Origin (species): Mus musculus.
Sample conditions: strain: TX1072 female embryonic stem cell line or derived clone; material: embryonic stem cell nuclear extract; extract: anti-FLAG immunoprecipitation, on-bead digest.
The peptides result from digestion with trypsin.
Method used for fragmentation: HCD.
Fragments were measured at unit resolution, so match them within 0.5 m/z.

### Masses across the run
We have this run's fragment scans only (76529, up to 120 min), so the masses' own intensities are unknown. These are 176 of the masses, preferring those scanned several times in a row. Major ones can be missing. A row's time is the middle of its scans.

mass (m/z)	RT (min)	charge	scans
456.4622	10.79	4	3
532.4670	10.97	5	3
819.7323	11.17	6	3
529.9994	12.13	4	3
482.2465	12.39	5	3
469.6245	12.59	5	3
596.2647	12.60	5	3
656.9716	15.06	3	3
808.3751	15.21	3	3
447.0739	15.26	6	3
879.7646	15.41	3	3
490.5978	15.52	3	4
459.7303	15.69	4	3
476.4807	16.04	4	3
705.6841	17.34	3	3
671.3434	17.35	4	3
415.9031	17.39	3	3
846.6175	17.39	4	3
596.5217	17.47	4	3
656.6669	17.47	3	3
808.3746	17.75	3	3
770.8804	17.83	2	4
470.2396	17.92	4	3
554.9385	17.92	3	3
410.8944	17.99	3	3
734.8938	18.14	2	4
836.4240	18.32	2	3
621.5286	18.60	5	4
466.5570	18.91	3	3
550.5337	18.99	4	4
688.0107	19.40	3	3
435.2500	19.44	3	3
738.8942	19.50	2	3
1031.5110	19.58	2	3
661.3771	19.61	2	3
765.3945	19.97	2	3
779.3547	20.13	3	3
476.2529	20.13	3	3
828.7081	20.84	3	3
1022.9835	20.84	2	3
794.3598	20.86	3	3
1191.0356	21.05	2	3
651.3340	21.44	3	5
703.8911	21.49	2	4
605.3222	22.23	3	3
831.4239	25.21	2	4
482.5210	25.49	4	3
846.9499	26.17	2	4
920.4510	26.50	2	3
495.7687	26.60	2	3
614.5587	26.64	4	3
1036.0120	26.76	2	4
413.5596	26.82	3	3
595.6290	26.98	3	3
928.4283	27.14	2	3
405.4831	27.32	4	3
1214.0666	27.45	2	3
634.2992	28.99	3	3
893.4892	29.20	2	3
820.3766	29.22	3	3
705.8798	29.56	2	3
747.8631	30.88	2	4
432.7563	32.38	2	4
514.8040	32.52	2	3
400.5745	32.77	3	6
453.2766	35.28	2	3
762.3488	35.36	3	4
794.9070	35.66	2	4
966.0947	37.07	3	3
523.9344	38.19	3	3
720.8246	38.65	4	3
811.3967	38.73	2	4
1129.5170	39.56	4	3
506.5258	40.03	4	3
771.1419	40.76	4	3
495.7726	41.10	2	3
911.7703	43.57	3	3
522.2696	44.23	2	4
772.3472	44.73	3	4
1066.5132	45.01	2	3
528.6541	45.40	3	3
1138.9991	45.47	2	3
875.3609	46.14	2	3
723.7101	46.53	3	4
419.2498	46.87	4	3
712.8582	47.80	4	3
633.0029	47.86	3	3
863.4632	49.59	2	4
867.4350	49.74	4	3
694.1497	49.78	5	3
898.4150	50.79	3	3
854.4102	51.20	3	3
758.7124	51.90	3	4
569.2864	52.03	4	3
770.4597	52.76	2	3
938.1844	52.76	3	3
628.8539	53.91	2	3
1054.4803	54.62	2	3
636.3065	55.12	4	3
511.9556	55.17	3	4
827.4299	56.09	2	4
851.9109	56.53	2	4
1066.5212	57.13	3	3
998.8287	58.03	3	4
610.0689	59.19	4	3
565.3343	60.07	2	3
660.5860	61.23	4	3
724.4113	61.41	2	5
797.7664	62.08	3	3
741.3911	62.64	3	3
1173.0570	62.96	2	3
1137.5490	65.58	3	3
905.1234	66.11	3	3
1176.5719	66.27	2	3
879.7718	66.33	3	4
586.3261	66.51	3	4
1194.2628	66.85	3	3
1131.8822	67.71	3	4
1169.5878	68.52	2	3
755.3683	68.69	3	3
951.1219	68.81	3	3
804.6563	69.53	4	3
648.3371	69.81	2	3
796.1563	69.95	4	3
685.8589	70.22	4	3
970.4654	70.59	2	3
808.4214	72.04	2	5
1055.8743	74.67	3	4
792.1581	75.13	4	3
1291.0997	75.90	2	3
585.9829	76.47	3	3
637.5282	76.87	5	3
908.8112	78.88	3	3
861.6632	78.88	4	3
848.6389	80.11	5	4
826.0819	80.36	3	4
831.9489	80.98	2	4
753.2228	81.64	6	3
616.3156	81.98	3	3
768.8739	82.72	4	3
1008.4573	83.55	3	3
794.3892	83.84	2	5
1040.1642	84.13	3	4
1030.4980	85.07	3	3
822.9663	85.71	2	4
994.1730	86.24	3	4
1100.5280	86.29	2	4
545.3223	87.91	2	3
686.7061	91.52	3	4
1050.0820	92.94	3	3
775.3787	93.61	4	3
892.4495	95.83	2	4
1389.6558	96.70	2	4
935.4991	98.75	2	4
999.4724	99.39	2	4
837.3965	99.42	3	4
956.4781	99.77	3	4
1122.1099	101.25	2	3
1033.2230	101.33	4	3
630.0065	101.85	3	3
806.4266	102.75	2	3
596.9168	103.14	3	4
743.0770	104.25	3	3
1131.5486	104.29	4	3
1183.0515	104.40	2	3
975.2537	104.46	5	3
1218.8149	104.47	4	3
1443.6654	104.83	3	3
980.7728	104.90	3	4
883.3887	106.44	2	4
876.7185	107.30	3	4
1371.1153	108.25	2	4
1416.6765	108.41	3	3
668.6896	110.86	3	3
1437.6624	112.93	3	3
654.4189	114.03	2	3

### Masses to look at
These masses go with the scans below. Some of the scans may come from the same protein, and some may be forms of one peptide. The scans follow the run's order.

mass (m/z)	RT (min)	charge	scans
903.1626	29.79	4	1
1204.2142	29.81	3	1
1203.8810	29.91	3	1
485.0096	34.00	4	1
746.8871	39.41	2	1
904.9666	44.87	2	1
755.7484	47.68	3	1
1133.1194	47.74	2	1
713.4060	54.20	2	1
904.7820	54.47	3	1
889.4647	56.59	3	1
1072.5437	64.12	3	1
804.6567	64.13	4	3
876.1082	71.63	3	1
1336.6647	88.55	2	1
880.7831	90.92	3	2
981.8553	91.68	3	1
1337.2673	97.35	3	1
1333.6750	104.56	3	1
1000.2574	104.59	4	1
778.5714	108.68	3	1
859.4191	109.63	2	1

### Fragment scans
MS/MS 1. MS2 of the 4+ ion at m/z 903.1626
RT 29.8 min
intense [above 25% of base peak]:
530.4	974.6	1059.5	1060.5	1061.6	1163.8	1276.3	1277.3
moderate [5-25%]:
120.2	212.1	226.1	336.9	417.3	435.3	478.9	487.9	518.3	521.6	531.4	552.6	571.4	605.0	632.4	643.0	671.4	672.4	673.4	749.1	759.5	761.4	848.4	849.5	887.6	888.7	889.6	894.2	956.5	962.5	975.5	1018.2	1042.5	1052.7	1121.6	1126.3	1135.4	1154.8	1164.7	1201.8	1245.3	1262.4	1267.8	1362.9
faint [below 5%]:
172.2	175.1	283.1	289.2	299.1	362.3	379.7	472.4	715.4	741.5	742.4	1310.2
Putative IDs:
- RPFAVTSQSFSSNSEGQHSSFGPQPNSENTQNR (99%)
From: Leukocyte receptor cluster member 8 homolog (Leng8, Q8CBY3)
Peak annotations:
- Imm-F, 120.2
- y1, 175.1
- y2, 289.2
- b6^2, 336.9
- y3, 417.3
- b4, 472.4
- b9^2, 487.9
- y4, 518.3
- y9^2, 530.4
- b5, 571.4
- b11^2, 605.0
- y5, 632.4
- y11^2, 643.0
- y12^2, 671.4
- b6, 672.4
- b6 iso1, 673.4
- b7-18, 741.5
- b14^2, 749.1
- b7, 759.5
- y6, 761.4
- y7, 848.4
- y7 iso1, 849.5
- b8, 887.6
- b9-18, 956.5
- y8, 962.5
- b9 or b18^2, 974.6
- b19^2, 1018.2
- y9-17, 1042.5
- b20-18^2, 1052.7
- y9, 1059.5
- y9 iso1, 1060.5
- b10, 1121.6
- b21^2, 1135.4
- b22^2, 1163.8
- y22^2, 1201.8
- y23^2, 1245.3
- b24^2, 1276.3

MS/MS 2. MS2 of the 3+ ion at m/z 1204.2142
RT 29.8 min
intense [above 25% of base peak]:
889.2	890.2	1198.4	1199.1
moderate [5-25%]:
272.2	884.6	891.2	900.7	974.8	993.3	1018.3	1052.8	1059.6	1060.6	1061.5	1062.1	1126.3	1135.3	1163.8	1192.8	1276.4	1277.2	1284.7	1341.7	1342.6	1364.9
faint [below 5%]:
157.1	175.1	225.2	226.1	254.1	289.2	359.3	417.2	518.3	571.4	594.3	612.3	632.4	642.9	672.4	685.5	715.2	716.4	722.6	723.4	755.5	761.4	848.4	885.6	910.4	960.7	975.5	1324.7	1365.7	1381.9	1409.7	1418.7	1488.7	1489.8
Putative IDs:
- RPFAVTSQSFSSNSEGQHSSFGPQPNSENTQNR picked at isotope +1 (40%)
- RPFAVTSQSFSSNSEGQ[Deamidated]HSSFGPQPNSENTQNR (25%)
- RPFAVTSQ[Deamidated]SFSSNSEGQHSSFGPQPNSENTQNR (20%)
From: Leukocyte receptor cluster member 8 homolog (Leng8, Q8CBY3), if the peptide is right
Peak annotations (first sequence):
- y1, 175.1
- y2-17, 272.2
- y2, 289.2
- y5, 632.4
- y7, 848.4
- y16^2, 900.7
- b18^2 or b9, 974.8
- y18^2, 993.3
- b19^2, 1018.3
- b20-18^2, 1052.8
- y9, 1059.6
- y9 iso1, 1060.6
- b21-18^2, 1126.3
- b21^2, 1135.3
- b22^2, 1163.8
- y22-18^2, 1192.8
- b24^2, 1276.4
- y11, 1284.7
- y12, 1341.7
- y12 iso1, 1342.6

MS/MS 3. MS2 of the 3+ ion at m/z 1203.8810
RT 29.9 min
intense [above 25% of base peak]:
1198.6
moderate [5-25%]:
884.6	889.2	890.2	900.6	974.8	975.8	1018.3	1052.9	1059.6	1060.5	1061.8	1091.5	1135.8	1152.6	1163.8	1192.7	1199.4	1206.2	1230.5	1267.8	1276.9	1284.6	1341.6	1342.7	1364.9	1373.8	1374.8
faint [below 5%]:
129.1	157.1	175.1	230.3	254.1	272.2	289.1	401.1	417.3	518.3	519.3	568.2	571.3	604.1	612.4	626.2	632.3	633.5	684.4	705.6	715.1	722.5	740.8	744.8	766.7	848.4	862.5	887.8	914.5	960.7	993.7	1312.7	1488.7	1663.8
The same neutral mass as scan 1, in a different charge state and at about the same time. Shared peaks include that scan's b19^2, b22^2, y1, y2, y5, y7 and y9.
Putative IDs:
- RPFAVTSQSFSSNSEGQHSSFGPQPNSENTQNR (99%)
From: Leukocyte receptor cluster member 8 homolog (Leng8, Q8CBY3)
Peak annotations:
- y1, 175.1
- y2-17, 272.2
- y2, 289.1
- y5, 632.3
- y5 iso1, 633.5
- y7, 848.4
- y16^2, 900.6
- b19^2, 1018.3
- y9, 1059.6
- y9 iso1, 1060.5
- b20^2, 1061.8
- b22^2, 1163.8
- y22-18^2, 1192.7
- y11, 1284.6
- y12, 1341.6
- y12 iso1, 1342.7

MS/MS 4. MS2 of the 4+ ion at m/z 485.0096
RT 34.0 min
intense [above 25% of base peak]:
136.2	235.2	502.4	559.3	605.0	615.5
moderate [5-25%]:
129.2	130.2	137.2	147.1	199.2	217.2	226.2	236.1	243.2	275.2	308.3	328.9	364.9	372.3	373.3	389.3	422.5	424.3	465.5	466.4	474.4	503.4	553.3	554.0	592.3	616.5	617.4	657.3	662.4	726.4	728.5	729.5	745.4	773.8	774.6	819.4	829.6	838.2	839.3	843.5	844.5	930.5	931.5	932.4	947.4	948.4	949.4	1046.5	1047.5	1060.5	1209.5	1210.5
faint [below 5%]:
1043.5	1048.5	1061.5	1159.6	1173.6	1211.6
Putative IDs:
- YVQMREEASDLLLNKK (99%)
From: Unconventional myosin-Ie (Myo1e, E9Q634)
Peak annotations:
- Imm-Y, 136.2
- y1, 147.1
- a2, 235.2
- y2, 275.2
- y5^2, 308.3
- y6^2, 364.9
- y3-17, 372.3
- y3, 389.3
- y7^2, 422.5
- y4, 502.4
- y4 iso1, 503.4
- y14^3, 559.3
- y5, 615.5
- y5 iso1, 616.5
- y6, 728.5
- y6 iso1, 729.5
- y13^2, 773.8
- y14^2, 838.2
- y7, 843.5
- y8, 930.5
- y8 iso1, 931.5
- b10, 1209.5
- b10 iso1, 1210.5

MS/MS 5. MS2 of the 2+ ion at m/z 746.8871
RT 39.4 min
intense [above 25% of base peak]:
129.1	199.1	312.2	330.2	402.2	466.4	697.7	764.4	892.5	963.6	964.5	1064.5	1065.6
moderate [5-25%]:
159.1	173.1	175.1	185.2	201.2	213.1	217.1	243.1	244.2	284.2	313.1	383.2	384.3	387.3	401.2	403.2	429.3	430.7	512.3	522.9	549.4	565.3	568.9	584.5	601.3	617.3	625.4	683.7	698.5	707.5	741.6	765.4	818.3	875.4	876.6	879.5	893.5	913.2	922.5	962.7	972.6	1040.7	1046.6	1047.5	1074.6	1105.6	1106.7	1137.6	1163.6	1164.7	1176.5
Putative IDs:
- ESLVTAQGGTFPGTK (99%)
From: Pleckstrin homology domain-containing family H member 1 (Plekhh1, Q80TI1)
Peak annotations:
- y1-18, 129.1
- b2-18, 199.1
- b2, 217.1
- b3-18, 312.2
- b3, 330.2
- a4, 401.2
- y4, 402.2
- y4 iso1, 403.2
- b4, 429.3
- b5-18, 512.3
- y5, 549.4
- b6, 601.3
- y7, 707.5
- y8, 764.4
- y8 iso1, 765.4
- y9-17, 875.4
- y9-17 iso1, 876.6
- y9, 892.5
- y9 iso1, 893.5
- y10, 963.6
- y10 iso1, 964.5
- y11-18, 1046.6
- y11, 1064.5
- y11 iso1, 1065.6
- b11-17, 1074.6
- y12, 1163.6
- y12 iso1, 1164.7

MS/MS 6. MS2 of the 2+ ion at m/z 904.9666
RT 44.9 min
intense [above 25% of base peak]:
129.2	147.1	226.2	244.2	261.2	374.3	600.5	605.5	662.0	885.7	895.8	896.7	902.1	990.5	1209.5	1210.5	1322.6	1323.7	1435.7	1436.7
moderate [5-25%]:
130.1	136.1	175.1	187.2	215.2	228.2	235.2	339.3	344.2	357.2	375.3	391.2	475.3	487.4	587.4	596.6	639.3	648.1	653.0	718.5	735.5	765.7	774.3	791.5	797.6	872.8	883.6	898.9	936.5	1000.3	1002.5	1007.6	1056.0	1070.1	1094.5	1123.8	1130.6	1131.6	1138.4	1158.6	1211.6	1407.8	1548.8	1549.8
Against scan 4, the neutral mass is about 128.09 Da lighter. The peaks in common include scan 4's b10 and y1. Moved by the same mass: scan 4's y3 to 261.2 (y2 here), y4 to 374.3 (y3 here), y5 to 487.4 (y4 here), y6 to 600.5 (y5 here).
Putative IDs:
- YVQMREEASDLLLNK (99%)
From: Unconventional myosin-Ie (Myo1e, E9Q634)
Peak annotations:
- y1-18, 129.2
- y1, 147.1
- a2, 235.2
- y2-17, 244.2
- y2, 261.2
- y3-17, 357.2
- y3, 374.3
- y3 iso1, 375.3
- b3, 391.2
- y4, 487.4
- y5, 600.5
- b10^2, 605.5
- b11^2, 662.0
- b12^2, 718.5
- precursor-18^2, 895.8
- b7, 936.5
- y9, 1002.5
- b8, 1007.6
- b9, 1094.5
- y10, 1131.6
- b10, 1209.5
- b10 iso1, 1210.5
- b11, 1322.6
- b11 iso1, 1323.7
- a12, 1407.8
- b12, 1435.7
- b12 iso1, 1436.7
- b13, 1548.8
- b13 iso1, 1549.8

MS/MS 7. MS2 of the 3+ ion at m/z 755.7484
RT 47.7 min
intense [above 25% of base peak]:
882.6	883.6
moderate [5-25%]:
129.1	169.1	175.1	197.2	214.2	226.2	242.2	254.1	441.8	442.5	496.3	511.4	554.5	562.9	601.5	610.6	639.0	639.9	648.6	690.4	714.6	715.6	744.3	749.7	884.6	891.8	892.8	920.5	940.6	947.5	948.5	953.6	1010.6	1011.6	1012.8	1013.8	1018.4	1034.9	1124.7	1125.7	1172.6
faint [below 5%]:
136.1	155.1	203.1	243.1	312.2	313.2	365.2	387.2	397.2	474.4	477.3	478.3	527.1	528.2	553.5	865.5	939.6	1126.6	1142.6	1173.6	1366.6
Putative IDs:
- QIANTKGNENANGAPAITLLVR (99%)
From: FACT complex subunit SPT16 (Supt16h, Q920B9)
Peak annotations:
- y1, 175.1
- a2, 214.2
- b2, 242.2
- b3, 313.2
- y3, 387.2
- y8^2, 441.8
- y9^2, 477.3
- y5, 601.5
- y6, 714.6
- precursor-18^3, 749.7
- y8-17, 865.5
- y8, 882.6
- y9, 953.6
- y10, 1010.6
- y10 iso1, 1011.6
- y20^2, 1012.8
- y11, 1124.7
- y11 iso1, 1125.7
- b14-17, 1366.6

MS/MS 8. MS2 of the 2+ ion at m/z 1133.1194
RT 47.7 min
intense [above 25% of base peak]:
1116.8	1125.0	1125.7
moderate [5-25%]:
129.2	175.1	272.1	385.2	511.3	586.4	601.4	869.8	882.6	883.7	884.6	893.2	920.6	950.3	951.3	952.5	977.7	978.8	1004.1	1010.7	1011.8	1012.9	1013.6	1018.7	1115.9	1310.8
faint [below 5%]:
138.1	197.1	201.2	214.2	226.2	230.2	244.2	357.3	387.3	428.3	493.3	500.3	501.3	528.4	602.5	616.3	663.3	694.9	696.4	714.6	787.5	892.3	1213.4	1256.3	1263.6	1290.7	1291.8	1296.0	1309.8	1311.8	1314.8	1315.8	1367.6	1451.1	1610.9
The same neutral mass as scan 7, in a different charge state and at about the same time. Shared peaks include that scan's y1, y3, y5, y6, y8, y10 and y20^2.
Putative IDs:
- QIANTKGNENANGAPAITLLVR (99%)
From: FACT complex subunit SPT16 (Supt16h, Q920B9)
Peak annotations:
- y1, 175.1
- a2, 214.2
- y3, 387.3
- b5-17, 511.3
- b5, 528.4
- y5, 601.4
- b7-17, 696.4
- y6, 714.6
- y8, 882.6
- b18^2, 883.7
- y10, 1010.7
- y20^2, 1012.9
- y13, 1309.8

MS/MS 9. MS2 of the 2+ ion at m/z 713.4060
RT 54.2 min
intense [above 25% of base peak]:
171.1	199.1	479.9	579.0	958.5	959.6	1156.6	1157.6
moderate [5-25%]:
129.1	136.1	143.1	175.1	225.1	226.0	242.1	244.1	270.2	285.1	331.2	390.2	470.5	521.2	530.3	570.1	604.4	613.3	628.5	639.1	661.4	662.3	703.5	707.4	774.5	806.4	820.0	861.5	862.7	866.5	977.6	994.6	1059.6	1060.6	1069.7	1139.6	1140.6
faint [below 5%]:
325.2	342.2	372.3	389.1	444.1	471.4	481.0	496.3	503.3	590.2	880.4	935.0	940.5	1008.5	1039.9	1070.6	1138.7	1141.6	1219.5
Putative IDs:
- VAVPTPSLGTLQSR (99%)
From: Pleckstrin homology domain-containing family H member 1 (Plekhh1, Q80TI1)
Peak annotations:
- a2, 143.1
- b2, 171.1
- y1, 175.1
- y2-18, 244.1
- b3, 270.2
- y3-18, 372.3
- y3, 390.2
- y9^2, 479.9
- y4, 503.3
- y10^2, 530.3
- y11-18^2, 570.1
- y11^2, 579.0
- y5, 604.4
- y12^2, 628.5
- y6, 661.4
- y6 iso1, 662.3
- y7, 774.5
- y8, 861.5
- y8 iso1, 862.7
- y9-18, 940.5
- y9, 958.5
- y9 iso1, 959.6
- y10, 1059.6
- y10 iso1, 1060.6
- y11-18, 1138.7
- y11-17, 1139.6
- y11, 1156.6
- y11 iso1, 1157.6

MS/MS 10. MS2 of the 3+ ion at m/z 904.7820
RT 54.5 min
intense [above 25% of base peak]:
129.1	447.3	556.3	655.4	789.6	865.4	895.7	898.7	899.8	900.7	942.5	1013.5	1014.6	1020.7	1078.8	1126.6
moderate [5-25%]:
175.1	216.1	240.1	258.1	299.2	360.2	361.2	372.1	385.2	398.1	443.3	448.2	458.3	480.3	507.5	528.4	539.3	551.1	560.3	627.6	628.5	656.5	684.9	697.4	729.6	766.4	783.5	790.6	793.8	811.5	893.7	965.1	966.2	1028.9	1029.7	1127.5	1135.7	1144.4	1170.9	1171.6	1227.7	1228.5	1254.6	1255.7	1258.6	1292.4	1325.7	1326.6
Putative IDs:
- KENALVQMADASQAQLAMNHLSGQR picked at isotope +1 (70%)
- KENALVQMADASQAQ[Deamidated]LAMNHLSGQR (15%)
- KENALVQMADASQ[Deamidated]AQLAMNHLSGQR (5%)
From: Polypyrimidine tract-binding protein 3 (Ptbp3, Q8BHD7)
Peak annotations (first sequence):
- y1, 175.1
- b2-18, 240.1
- b2, 258.1
- y3, 360.2
- b3, 372.1
- b4, 443.3
- y4, 447.3
- y4 iso1, 448.2
- y9^2, 507.5
- b5-17, 539.3
- b5, 556.3
- y5, 560.3
- b6, 655.4
- b6 iso1, 656.5
- b13-18^2, 684.9
- y6, 697.4
- b14^2, 729.6
- b7, 783.5
- y7, 811.5
- precursor-18^3, 898.7
- y17^2, 899.8
- y8, 942.5
- y18^2, 965.1
- y9, 1013.5
- y9 iso1, 1014.6
- y19^2, 1028.9
- y20^2, 1078.8
- y10, 1126.6
- y10 iso1, 1127.5
- y22^2, 1170.9
- y23^2, 1227.7
- y11, 1254.6
- y11 iso1, 1255.7
- b12, 1258.6
- y24^2, 1292.4
- y12, 1325.7
- y12 iso1, 1326.6

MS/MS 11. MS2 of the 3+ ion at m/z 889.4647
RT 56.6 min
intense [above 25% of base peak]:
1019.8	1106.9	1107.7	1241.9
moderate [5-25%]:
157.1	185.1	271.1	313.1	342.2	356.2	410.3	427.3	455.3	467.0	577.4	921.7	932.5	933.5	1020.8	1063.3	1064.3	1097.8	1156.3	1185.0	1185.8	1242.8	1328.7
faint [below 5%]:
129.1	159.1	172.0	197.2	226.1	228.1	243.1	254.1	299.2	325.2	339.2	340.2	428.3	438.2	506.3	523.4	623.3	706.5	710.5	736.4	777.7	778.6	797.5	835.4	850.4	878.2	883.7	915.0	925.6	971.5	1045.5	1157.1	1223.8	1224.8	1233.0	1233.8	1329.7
Putative IDs:
- ALNGVSSPVSSNPKSPVLPEEAPFSR (99%)
From: Protein phosphatase 1 regulatory subunit 12C (Ppp1r12c, Q3UMT1)
Peak annotations:
- y1-18 or a2, 157.1
- b2, 185.1
- a3, 271.1
- b3, 299.2
- b4-17, 339.2
- b4, 356.2
- a5, 427.3
- b5-17, 438.2
- b5, 455.3
- y8^2, 467.0
- y4, 506.3
- y9^2, 523.4
- y5, 577.4
- y6, 706.5
- y14^2, 777.7
- a9, 797.5
- y7, 835.4
- y16^2, 878.2
- y17^2, 921.7
- y8, 932.5
- y8 iso1, 933.5
- y19^2, 1019.8
- y20^2, 1063.3
- y21^2, 1106.9
- y22^2, 1156.3
- y23^2, 1185.0
- y24^2, 1241.9
- y12, 1328.7
- y12 iso1, 1329.7

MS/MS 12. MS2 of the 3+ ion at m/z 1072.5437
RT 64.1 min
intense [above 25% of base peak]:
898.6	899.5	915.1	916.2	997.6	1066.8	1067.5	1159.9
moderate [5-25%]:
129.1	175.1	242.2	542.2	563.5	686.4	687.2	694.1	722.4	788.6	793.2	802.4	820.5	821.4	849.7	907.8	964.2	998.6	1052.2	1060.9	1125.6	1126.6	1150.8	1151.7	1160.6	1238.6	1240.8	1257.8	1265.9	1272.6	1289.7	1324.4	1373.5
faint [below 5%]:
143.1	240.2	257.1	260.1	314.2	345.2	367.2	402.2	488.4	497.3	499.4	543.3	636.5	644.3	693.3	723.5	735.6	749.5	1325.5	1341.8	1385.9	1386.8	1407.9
Putative IDs:
- QQSTGSDRLSQTPESLDFLKVPDQGVAGVR (90%)
From: Unconventional myosin-Ie (Myo1e, E9Q634)
Peak annotations:
- y1, 175.1
- b2-17, 240.2
- b2, 257.1
- y3-17, 314.2
- y4, 402.2
- y10^2, 499.4
- y11^2, 563.5
- y7, 686.4
- y9, 898.6
- y9 iso1, 899.5
- y17^2, 915.1
- y18^2, 964.2
- y10, 997.6
- y10 iso1, 998.6
- precursor-18^3, 1066.8
- y11, 1125.6
- y11 iso1, 1126.6
- b21-18^2, 1150.8
- b21^2, 1159.9
- a11, 1160.6
- y12, 1238.6
- b23^2, 1265.9
- b12-17, 1272.6
- b12, 1289.7
- y13, 1385.9
- b13, 1386.8
- b26^2, 1407.9

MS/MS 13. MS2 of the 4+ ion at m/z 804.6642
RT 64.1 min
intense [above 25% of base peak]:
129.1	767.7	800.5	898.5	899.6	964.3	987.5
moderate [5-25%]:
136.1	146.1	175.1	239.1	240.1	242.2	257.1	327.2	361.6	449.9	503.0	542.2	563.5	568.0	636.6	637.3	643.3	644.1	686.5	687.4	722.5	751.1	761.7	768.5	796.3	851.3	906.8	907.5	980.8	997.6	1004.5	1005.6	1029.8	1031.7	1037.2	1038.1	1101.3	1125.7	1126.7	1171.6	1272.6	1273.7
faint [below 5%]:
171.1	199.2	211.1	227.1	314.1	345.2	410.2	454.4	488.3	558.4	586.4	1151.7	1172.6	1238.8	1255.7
The same neutral mass as scan 12, at another charge and at about the same time. Recurring here: scan 12's y1, y7, y9, y10, y11, y11^2, y12 and y18^2.
Putative IDs:
- QQSTGSDRLSQTPESLDFLKVPDQGVAGVR (90%)
From: Unconventional myosin-Ie (Myo1e, E9Q634)
Peak annotations:
- y1, 175.1
- b2-18, 239.1
- b2-17, 240.1
- y3-17, 314.1
- b3-17, 327.2
- y9^2, 449.9
- y6, 558.4
- y11^2, 563.5
- y18^3, 643.3
- y7, 686.5
- y14^2, 751.1
- precursor-18^4, 800.5
- y16^2, 851.3
- y9, 898.5
- y9 iso1, 899.6
- y18^2, 964.3
- b18-18^2 or y10-17, 980.8
- y28^3, 987.5
- y10, 997.6
- b19-18^2, 1037.2
- y11, 1125.7
- b11-17, 1171.6
- b11-17 iso1, 1172.6
- y12, 1238.8
- b12-17, 1272.6
- b12-17 iso1, 1273.7

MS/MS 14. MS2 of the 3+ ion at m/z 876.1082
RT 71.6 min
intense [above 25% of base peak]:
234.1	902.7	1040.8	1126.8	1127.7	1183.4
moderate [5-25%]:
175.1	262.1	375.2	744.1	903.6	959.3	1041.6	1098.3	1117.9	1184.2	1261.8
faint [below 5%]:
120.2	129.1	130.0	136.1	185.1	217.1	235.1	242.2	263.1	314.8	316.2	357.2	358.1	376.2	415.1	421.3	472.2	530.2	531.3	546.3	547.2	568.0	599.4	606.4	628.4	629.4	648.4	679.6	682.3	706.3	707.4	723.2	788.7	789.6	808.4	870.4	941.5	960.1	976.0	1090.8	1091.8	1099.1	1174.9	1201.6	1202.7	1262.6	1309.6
Putative IDs:
- NFIGDYIGMEERPELQQFVGKR (99%)
From: Unconventional myosin-Ie (Myo1e, E9Q634)
Peak annotations:
- Imm-F, 120.2
- Imm-Y, 136.1
- y1, 175.1
- a2, 234.1
- b2, 262.1
- b3-18, 357.2
- b3-17, 358.1
- b3, 375.2
- b3 iso1, 376.2
- b5, 547.2
- y5, 606.4
- y11^2, 679.6
- y12^2, 744.1
- y13^2, 808.4
- precursor-18^3, 870.4
- y15^2, 902.7
- y16^2, 959.3
- y17^2, 1040.8
- y18^2, 1098.3
- y19^2, 1126.8
- y20^2, 1183.4
- y10, 1201.6
- y10 iso1, 1202.7

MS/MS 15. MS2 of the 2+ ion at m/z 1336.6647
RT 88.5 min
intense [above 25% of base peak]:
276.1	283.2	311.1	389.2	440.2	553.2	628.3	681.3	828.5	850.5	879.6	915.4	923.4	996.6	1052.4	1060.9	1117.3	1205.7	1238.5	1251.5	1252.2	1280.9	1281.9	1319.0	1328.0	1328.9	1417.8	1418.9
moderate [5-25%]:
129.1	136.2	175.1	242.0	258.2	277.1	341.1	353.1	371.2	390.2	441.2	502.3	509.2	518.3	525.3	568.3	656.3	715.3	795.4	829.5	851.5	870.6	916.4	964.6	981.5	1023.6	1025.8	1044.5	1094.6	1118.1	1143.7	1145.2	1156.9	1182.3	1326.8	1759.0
Putative IDs:
- YFEIQFSPGGEPDGGKISNFLLEK (99%)
From: Unconventional myosin-Ie (Myo1e, E9Q634)
Peak annotations:
- y1-18, 129.1
- y2-18, 258.2
- y2, 276.1
- a2, 283.2
- b2, 311.1
- y3-18, 371.2
- y3, 389.2
- b3, 440.2
- b3 iso1, 441.2
- y4, 502.3
- a4, 525.3
- b4, 553.2
- b5, 681.3
- b6, 828.5
- b6 iso1, 829.5
- y7, 850.5
- y17-18^2, 870.6
- y17^2, 879.6
- b7, 915.4
- b7 iso1, 916.4
- y18^2, 923.4
- y19^2, 996.6
- y20^2, 1060.9
- y21^2, 1117.3
- y11, 1205.7
- b11-17, 1238.5
- precursor-18^2, 1328.0
- y13, 1417.8
- y13 iso1, 1418.9

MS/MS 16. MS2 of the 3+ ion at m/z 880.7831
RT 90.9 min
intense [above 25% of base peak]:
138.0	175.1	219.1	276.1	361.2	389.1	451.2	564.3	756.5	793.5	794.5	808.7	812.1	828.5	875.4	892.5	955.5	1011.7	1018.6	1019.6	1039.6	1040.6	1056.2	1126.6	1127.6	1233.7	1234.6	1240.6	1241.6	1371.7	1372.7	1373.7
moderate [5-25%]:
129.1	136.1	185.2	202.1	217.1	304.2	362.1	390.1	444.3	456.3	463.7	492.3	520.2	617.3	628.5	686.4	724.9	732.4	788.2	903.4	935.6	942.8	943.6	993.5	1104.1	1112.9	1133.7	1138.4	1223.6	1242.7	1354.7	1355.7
Putative IDs:
- SEMLRDIIREYTDVYPEIIER (99%)
From: Melanoma-associated antigen D1 (Maged1, Q9QYH6)
Peak annotations:
- Imm-Y, 136.1
- y1, 175.1
- b2, 217.1
- y2, 304.2
- b5, 617.3
- b6, 732.4
- y6, 756.5
- y19^3, 808.7
- b13^2, 812.1
- b15^2, 942.8
- y15^2, 955.5
- y8, 1018.6
- y8 iso1, 1019.6
- b17^2, 1056.2
- b18^2, 1112.9
- y9, 1133.7
- b20^2, 1233.7
- y10, 1234.6

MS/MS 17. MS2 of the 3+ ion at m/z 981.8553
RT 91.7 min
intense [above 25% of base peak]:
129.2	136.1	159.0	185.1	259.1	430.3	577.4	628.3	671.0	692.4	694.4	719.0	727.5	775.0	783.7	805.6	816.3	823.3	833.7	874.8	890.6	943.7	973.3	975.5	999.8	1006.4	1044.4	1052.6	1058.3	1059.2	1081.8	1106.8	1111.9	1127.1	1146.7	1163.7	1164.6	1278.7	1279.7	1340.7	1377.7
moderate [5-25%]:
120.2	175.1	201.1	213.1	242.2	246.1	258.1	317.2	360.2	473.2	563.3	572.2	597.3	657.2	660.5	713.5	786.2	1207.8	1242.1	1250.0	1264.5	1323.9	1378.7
Putative IDs:
- IARQPQSTVTEEILVDTEQIDFLAAR (99%)
From: Mitotic interactor and substrate of PLK1 (Misp, Q9D279)
Peak annotations:
- Imm-F, 120.2
- y3^2, 159.0
- y1, 175.1
- b2, 185.1
- y2, 246.1
- y3, 317.2
- y4, 430.3
- y5, 577.4
- b12^2, 671.0
- y6, 692.4
- b6, 694.4
- b13^2, 727.5
- b14-18^2, 775.0
- y7, 805.6
- b15^2, 833.7
- b18^2, 1006.4
- y10, 1163.7
- y10 iso1, 1164.6
- y11, 1278.7
- y11 iso1, 1279.7
- b12, 1340.7
- y12, 1377.7
- y12 iso1, 1378.7

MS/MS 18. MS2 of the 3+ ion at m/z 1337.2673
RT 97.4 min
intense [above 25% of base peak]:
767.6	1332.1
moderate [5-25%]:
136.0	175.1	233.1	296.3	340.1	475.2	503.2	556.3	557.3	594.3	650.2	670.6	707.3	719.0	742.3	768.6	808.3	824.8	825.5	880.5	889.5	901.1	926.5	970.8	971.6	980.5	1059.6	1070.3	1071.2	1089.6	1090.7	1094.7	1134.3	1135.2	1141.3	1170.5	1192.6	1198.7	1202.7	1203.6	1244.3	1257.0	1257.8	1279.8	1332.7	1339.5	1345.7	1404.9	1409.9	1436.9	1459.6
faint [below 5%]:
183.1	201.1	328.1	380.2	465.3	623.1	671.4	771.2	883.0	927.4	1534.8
Putative IDs:
- [Gln->pyro-Glu]-QMPYFGEKEVEMYQGAAQYENPPHIYALADSMYR (99%)
From: Unconventional myosin-Ie (Myo1e, E9Q634)
Peak annotations:
- Imm-Y, 136.0
- y1, 175.1
- b3, 340.1
- a4, 475.2
- b4, 503.2
- y4, 556.3
- b5, 650.2
- y11^2, 670.6
- b6, 707.3
- y12^2, 719.0
- y6, 742.3
- y13^2, 767.6
- y14^2, 824.8
- b15^2, 901.1
- y8, 926.5
- y8 iso1, 927.4
- y16^2, 970.8
- y18^2, 1070.3
- y9, 1089.6
- y9 iso1, 1090.7
- y20^2, 1134.3
- b10, 1192.6
- y10, 1202.7
- y10 iso1, 1203.6
- y32^3, 1257.0
- y22^2, 1279.8
- y11, 1339.5
- b24^2, 1404.9
- y24^2, 1409.9
- y12, 1436.9

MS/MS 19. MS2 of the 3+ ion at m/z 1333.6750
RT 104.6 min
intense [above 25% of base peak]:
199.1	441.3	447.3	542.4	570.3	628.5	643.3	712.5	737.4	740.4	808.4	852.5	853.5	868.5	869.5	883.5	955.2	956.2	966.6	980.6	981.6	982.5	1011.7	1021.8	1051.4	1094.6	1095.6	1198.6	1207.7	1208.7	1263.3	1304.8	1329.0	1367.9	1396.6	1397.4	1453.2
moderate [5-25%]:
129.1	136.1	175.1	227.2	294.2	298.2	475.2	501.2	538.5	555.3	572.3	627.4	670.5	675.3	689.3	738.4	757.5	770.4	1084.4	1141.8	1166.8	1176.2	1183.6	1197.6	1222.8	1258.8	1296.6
Putative IDs:
- IIPTLEEGLQLPSPTATSQLPLESDAVECLNYQHYK picked at isotope +1 (45%)
- IIPTLEEGLQLPSPTATSQ[Deamidated]LPLESDAVECLNYQHYK (35%)
From: Heterogeneous nuclear ribonucleoprotein K (Hnrnpk, P61979), if the peptide is right
Peak annotations (first sequence):
- y1-18, 129.1
- Imm-Y, 136.1
- a2, 199.1
- b2, 227.2
- y3, 447.3
- b5, 538.5
- y5, 738.4
- y6, 852.5
- b8, 853.5
- y16^2, 955.2
- b9, 966.6
- y27^3 or y17^2, 1011.7
- b10, 1094.6
- b10 iso1, 1095.6
- b22-18^2, 1141.8
- y9, 1197.6
- b11, 1207.7
- b24^2, 1258.8
- y10, 1296.6
- b12, 1304.8
- y25^2, 1396.6

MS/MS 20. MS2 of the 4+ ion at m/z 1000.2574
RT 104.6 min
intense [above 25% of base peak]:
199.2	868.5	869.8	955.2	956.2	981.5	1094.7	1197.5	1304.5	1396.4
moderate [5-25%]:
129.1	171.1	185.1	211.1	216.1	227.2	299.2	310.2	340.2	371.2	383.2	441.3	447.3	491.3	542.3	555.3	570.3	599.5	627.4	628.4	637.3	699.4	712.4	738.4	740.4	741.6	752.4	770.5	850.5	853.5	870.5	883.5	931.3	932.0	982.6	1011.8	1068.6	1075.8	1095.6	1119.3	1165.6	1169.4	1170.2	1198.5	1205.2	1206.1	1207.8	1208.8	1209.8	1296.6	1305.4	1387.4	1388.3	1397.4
Putative IDs:
- IIPTLEEGLQLPSPTATSQLPLESDAVECLNYQHYK (99%)
From: Heterogeneous nuclear ribonucleoprotein K (Hnrnpk, P61979)
Peak annotations:
- y1-18, 129.1
- a2, 199.2
- b2, 227.2
- y2, 310.2
- y3, 447.3
- y9^2, 599.5
- y5, 738.4
- b8, 853.5
- y23^3, 869.8
- y25^3, 931.3
- y16^2, 955.2
- y27^3 or y17^2, 1011.8
- y8, 1068.6
- y18^2, 1075.8
- b10, 1094.7
- b10 iso1, 1095.6
- y19^2, 1119.3
- y20^2, 1169.4
- y9, 1197.5
- y9 iso1, 1198.5
- y21^2, 1205.2
- b11, 1207.8
- b11 iso1, 1208.8
- y10, 1296.6
- y23^2, 1304.5
- y25-18^2, 1387.4
- y25^2, 1396.4

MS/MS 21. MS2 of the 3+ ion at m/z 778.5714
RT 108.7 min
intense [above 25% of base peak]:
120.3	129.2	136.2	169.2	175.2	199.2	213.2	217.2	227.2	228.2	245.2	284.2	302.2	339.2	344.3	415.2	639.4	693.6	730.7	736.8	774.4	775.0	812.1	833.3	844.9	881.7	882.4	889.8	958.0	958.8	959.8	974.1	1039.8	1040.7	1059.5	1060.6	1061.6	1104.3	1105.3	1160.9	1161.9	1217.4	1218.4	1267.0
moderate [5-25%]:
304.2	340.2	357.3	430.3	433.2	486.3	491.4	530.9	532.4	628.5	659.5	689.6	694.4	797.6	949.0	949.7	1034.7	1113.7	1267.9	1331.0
Putative IDs: unknown

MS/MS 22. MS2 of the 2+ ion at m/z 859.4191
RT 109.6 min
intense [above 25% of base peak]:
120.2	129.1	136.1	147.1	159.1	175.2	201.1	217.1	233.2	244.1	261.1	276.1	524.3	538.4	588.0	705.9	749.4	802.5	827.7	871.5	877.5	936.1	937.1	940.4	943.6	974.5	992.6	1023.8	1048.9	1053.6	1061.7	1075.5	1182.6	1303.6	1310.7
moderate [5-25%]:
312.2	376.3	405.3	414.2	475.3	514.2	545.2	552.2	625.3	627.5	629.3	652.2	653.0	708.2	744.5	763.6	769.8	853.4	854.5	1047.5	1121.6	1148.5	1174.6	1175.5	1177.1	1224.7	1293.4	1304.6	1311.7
Putative IDs:
- IFFQELCEYMGLPK (99%)
From: Pre-mRNA-splicing factor CWC22 homolog (Cwc22, Q8C5N3)
Peak annotations:
- Imm-F, 120.2
- y1-18, 129.1
- Imm-Y, 136.1
- y1, 147.1
- a2, 233.2
- y2, 244.1
- b2, 261.1
- y4, 414.2
- y5, 545.2
- a7, 853.4
- y8, 940.4
- y9, 1053.6
- y10, 1182.6
- y11, 1310.7
- y11 iso1, 1311.7

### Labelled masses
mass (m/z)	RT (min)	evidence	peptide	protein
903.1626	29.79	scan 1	RPFAVTSQSFSSNSEGQHSSFGPQPNSENTQNR	Leng8
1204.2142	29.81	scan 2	RPFAVTSQSFSSNSEGQHSSFGPQPNSENTQNR picked at isotope +1 (only a guess)	Leng8, if the peptide is right
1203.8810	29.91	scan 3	RPFAVTSQSFSSNSEGQHSSFGPQPNSENTQNR	Leng8
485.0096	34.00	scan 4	YVQMREEASDLLLNKK	Myo1e
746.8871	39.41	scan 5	ESLVTAQGGTFPGTK	Plekhh1
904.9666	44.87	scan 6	YVQMREEASDLLLNK	Myo1e
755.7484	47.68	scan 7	QIANTKGNENANGAPAITLLVR	Supt16h
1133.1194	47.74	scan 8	QIANTKGNENANGAPAITLLVR	Supt16h
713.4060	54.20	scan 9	VAVPTPSLGTLQSR	Plekhh1
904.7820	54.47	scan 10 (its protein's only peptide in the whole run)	KENALVQMADASQAQLAMNHLSGQR picked at isotope +1 (modification uncertain)	Ptbp3 (rests on one peptide)
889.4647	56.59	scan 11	ALNGVSSPVSSNPKSPVLPEEAPFSR	Ppp1r12c
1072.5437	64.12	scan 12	QQSTGSDRLSQTPESLDFLKVPDQGVAGVR	Myo1e
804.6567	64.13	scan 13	QQSTGSDRLSQTPESLDFLKVPDQGVAGVR	Myo1e
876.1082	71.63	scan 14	NFIGDYIGMEERPELQQFVGKR	Myo1e
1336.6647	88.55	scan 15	YFEIQFSPGGEPDGGKISNFLLEK	Myo1e
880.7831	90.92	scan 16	SEMLRDIIREYTDVYPEIIER	Maged1
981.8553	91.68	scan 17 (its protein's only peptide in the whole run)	IARQPQSTVTEEILVDTEQIDFLAAR	Misp (rests on one peptide)
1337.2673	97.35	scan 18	[Gln->pyro-Glu]-QMPYFGEKEVEMYQGAAQYENPPHIYALADSMYR	Myo1e
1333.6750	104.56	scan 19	IIPTLEEGLQLPSPTATSQLPLESDAVECLNYQHYK picked at isotope +1 (only a guess)	Hnrnpk, if the peptide is right
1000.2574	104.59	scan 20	IIPTLEEGLQLPSPTATSQLPLESDAVECLNYQHYK	Hnrnpk
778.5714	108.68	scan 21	not assigned	-
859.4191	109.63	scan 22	IFFQELCEYMGLPK	Cwc22

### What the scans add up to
- Scans 4, 6, 12, 13, 14, 15 and 18: 6 peptides of Unconventional myosin-Ie (Myo1e, E9Q634). These scans cover residues 64-97, 173-196, 715-730, 740-761 and 999-1028 of its 1107 residues.
- Scans 5 and 9: 2 peptides of Pleckstrin homology domain-containing family H member 1 (Plekhh1, Q80TI1). These scans cover residues 212-225 and 282-296 of its 1356 residues.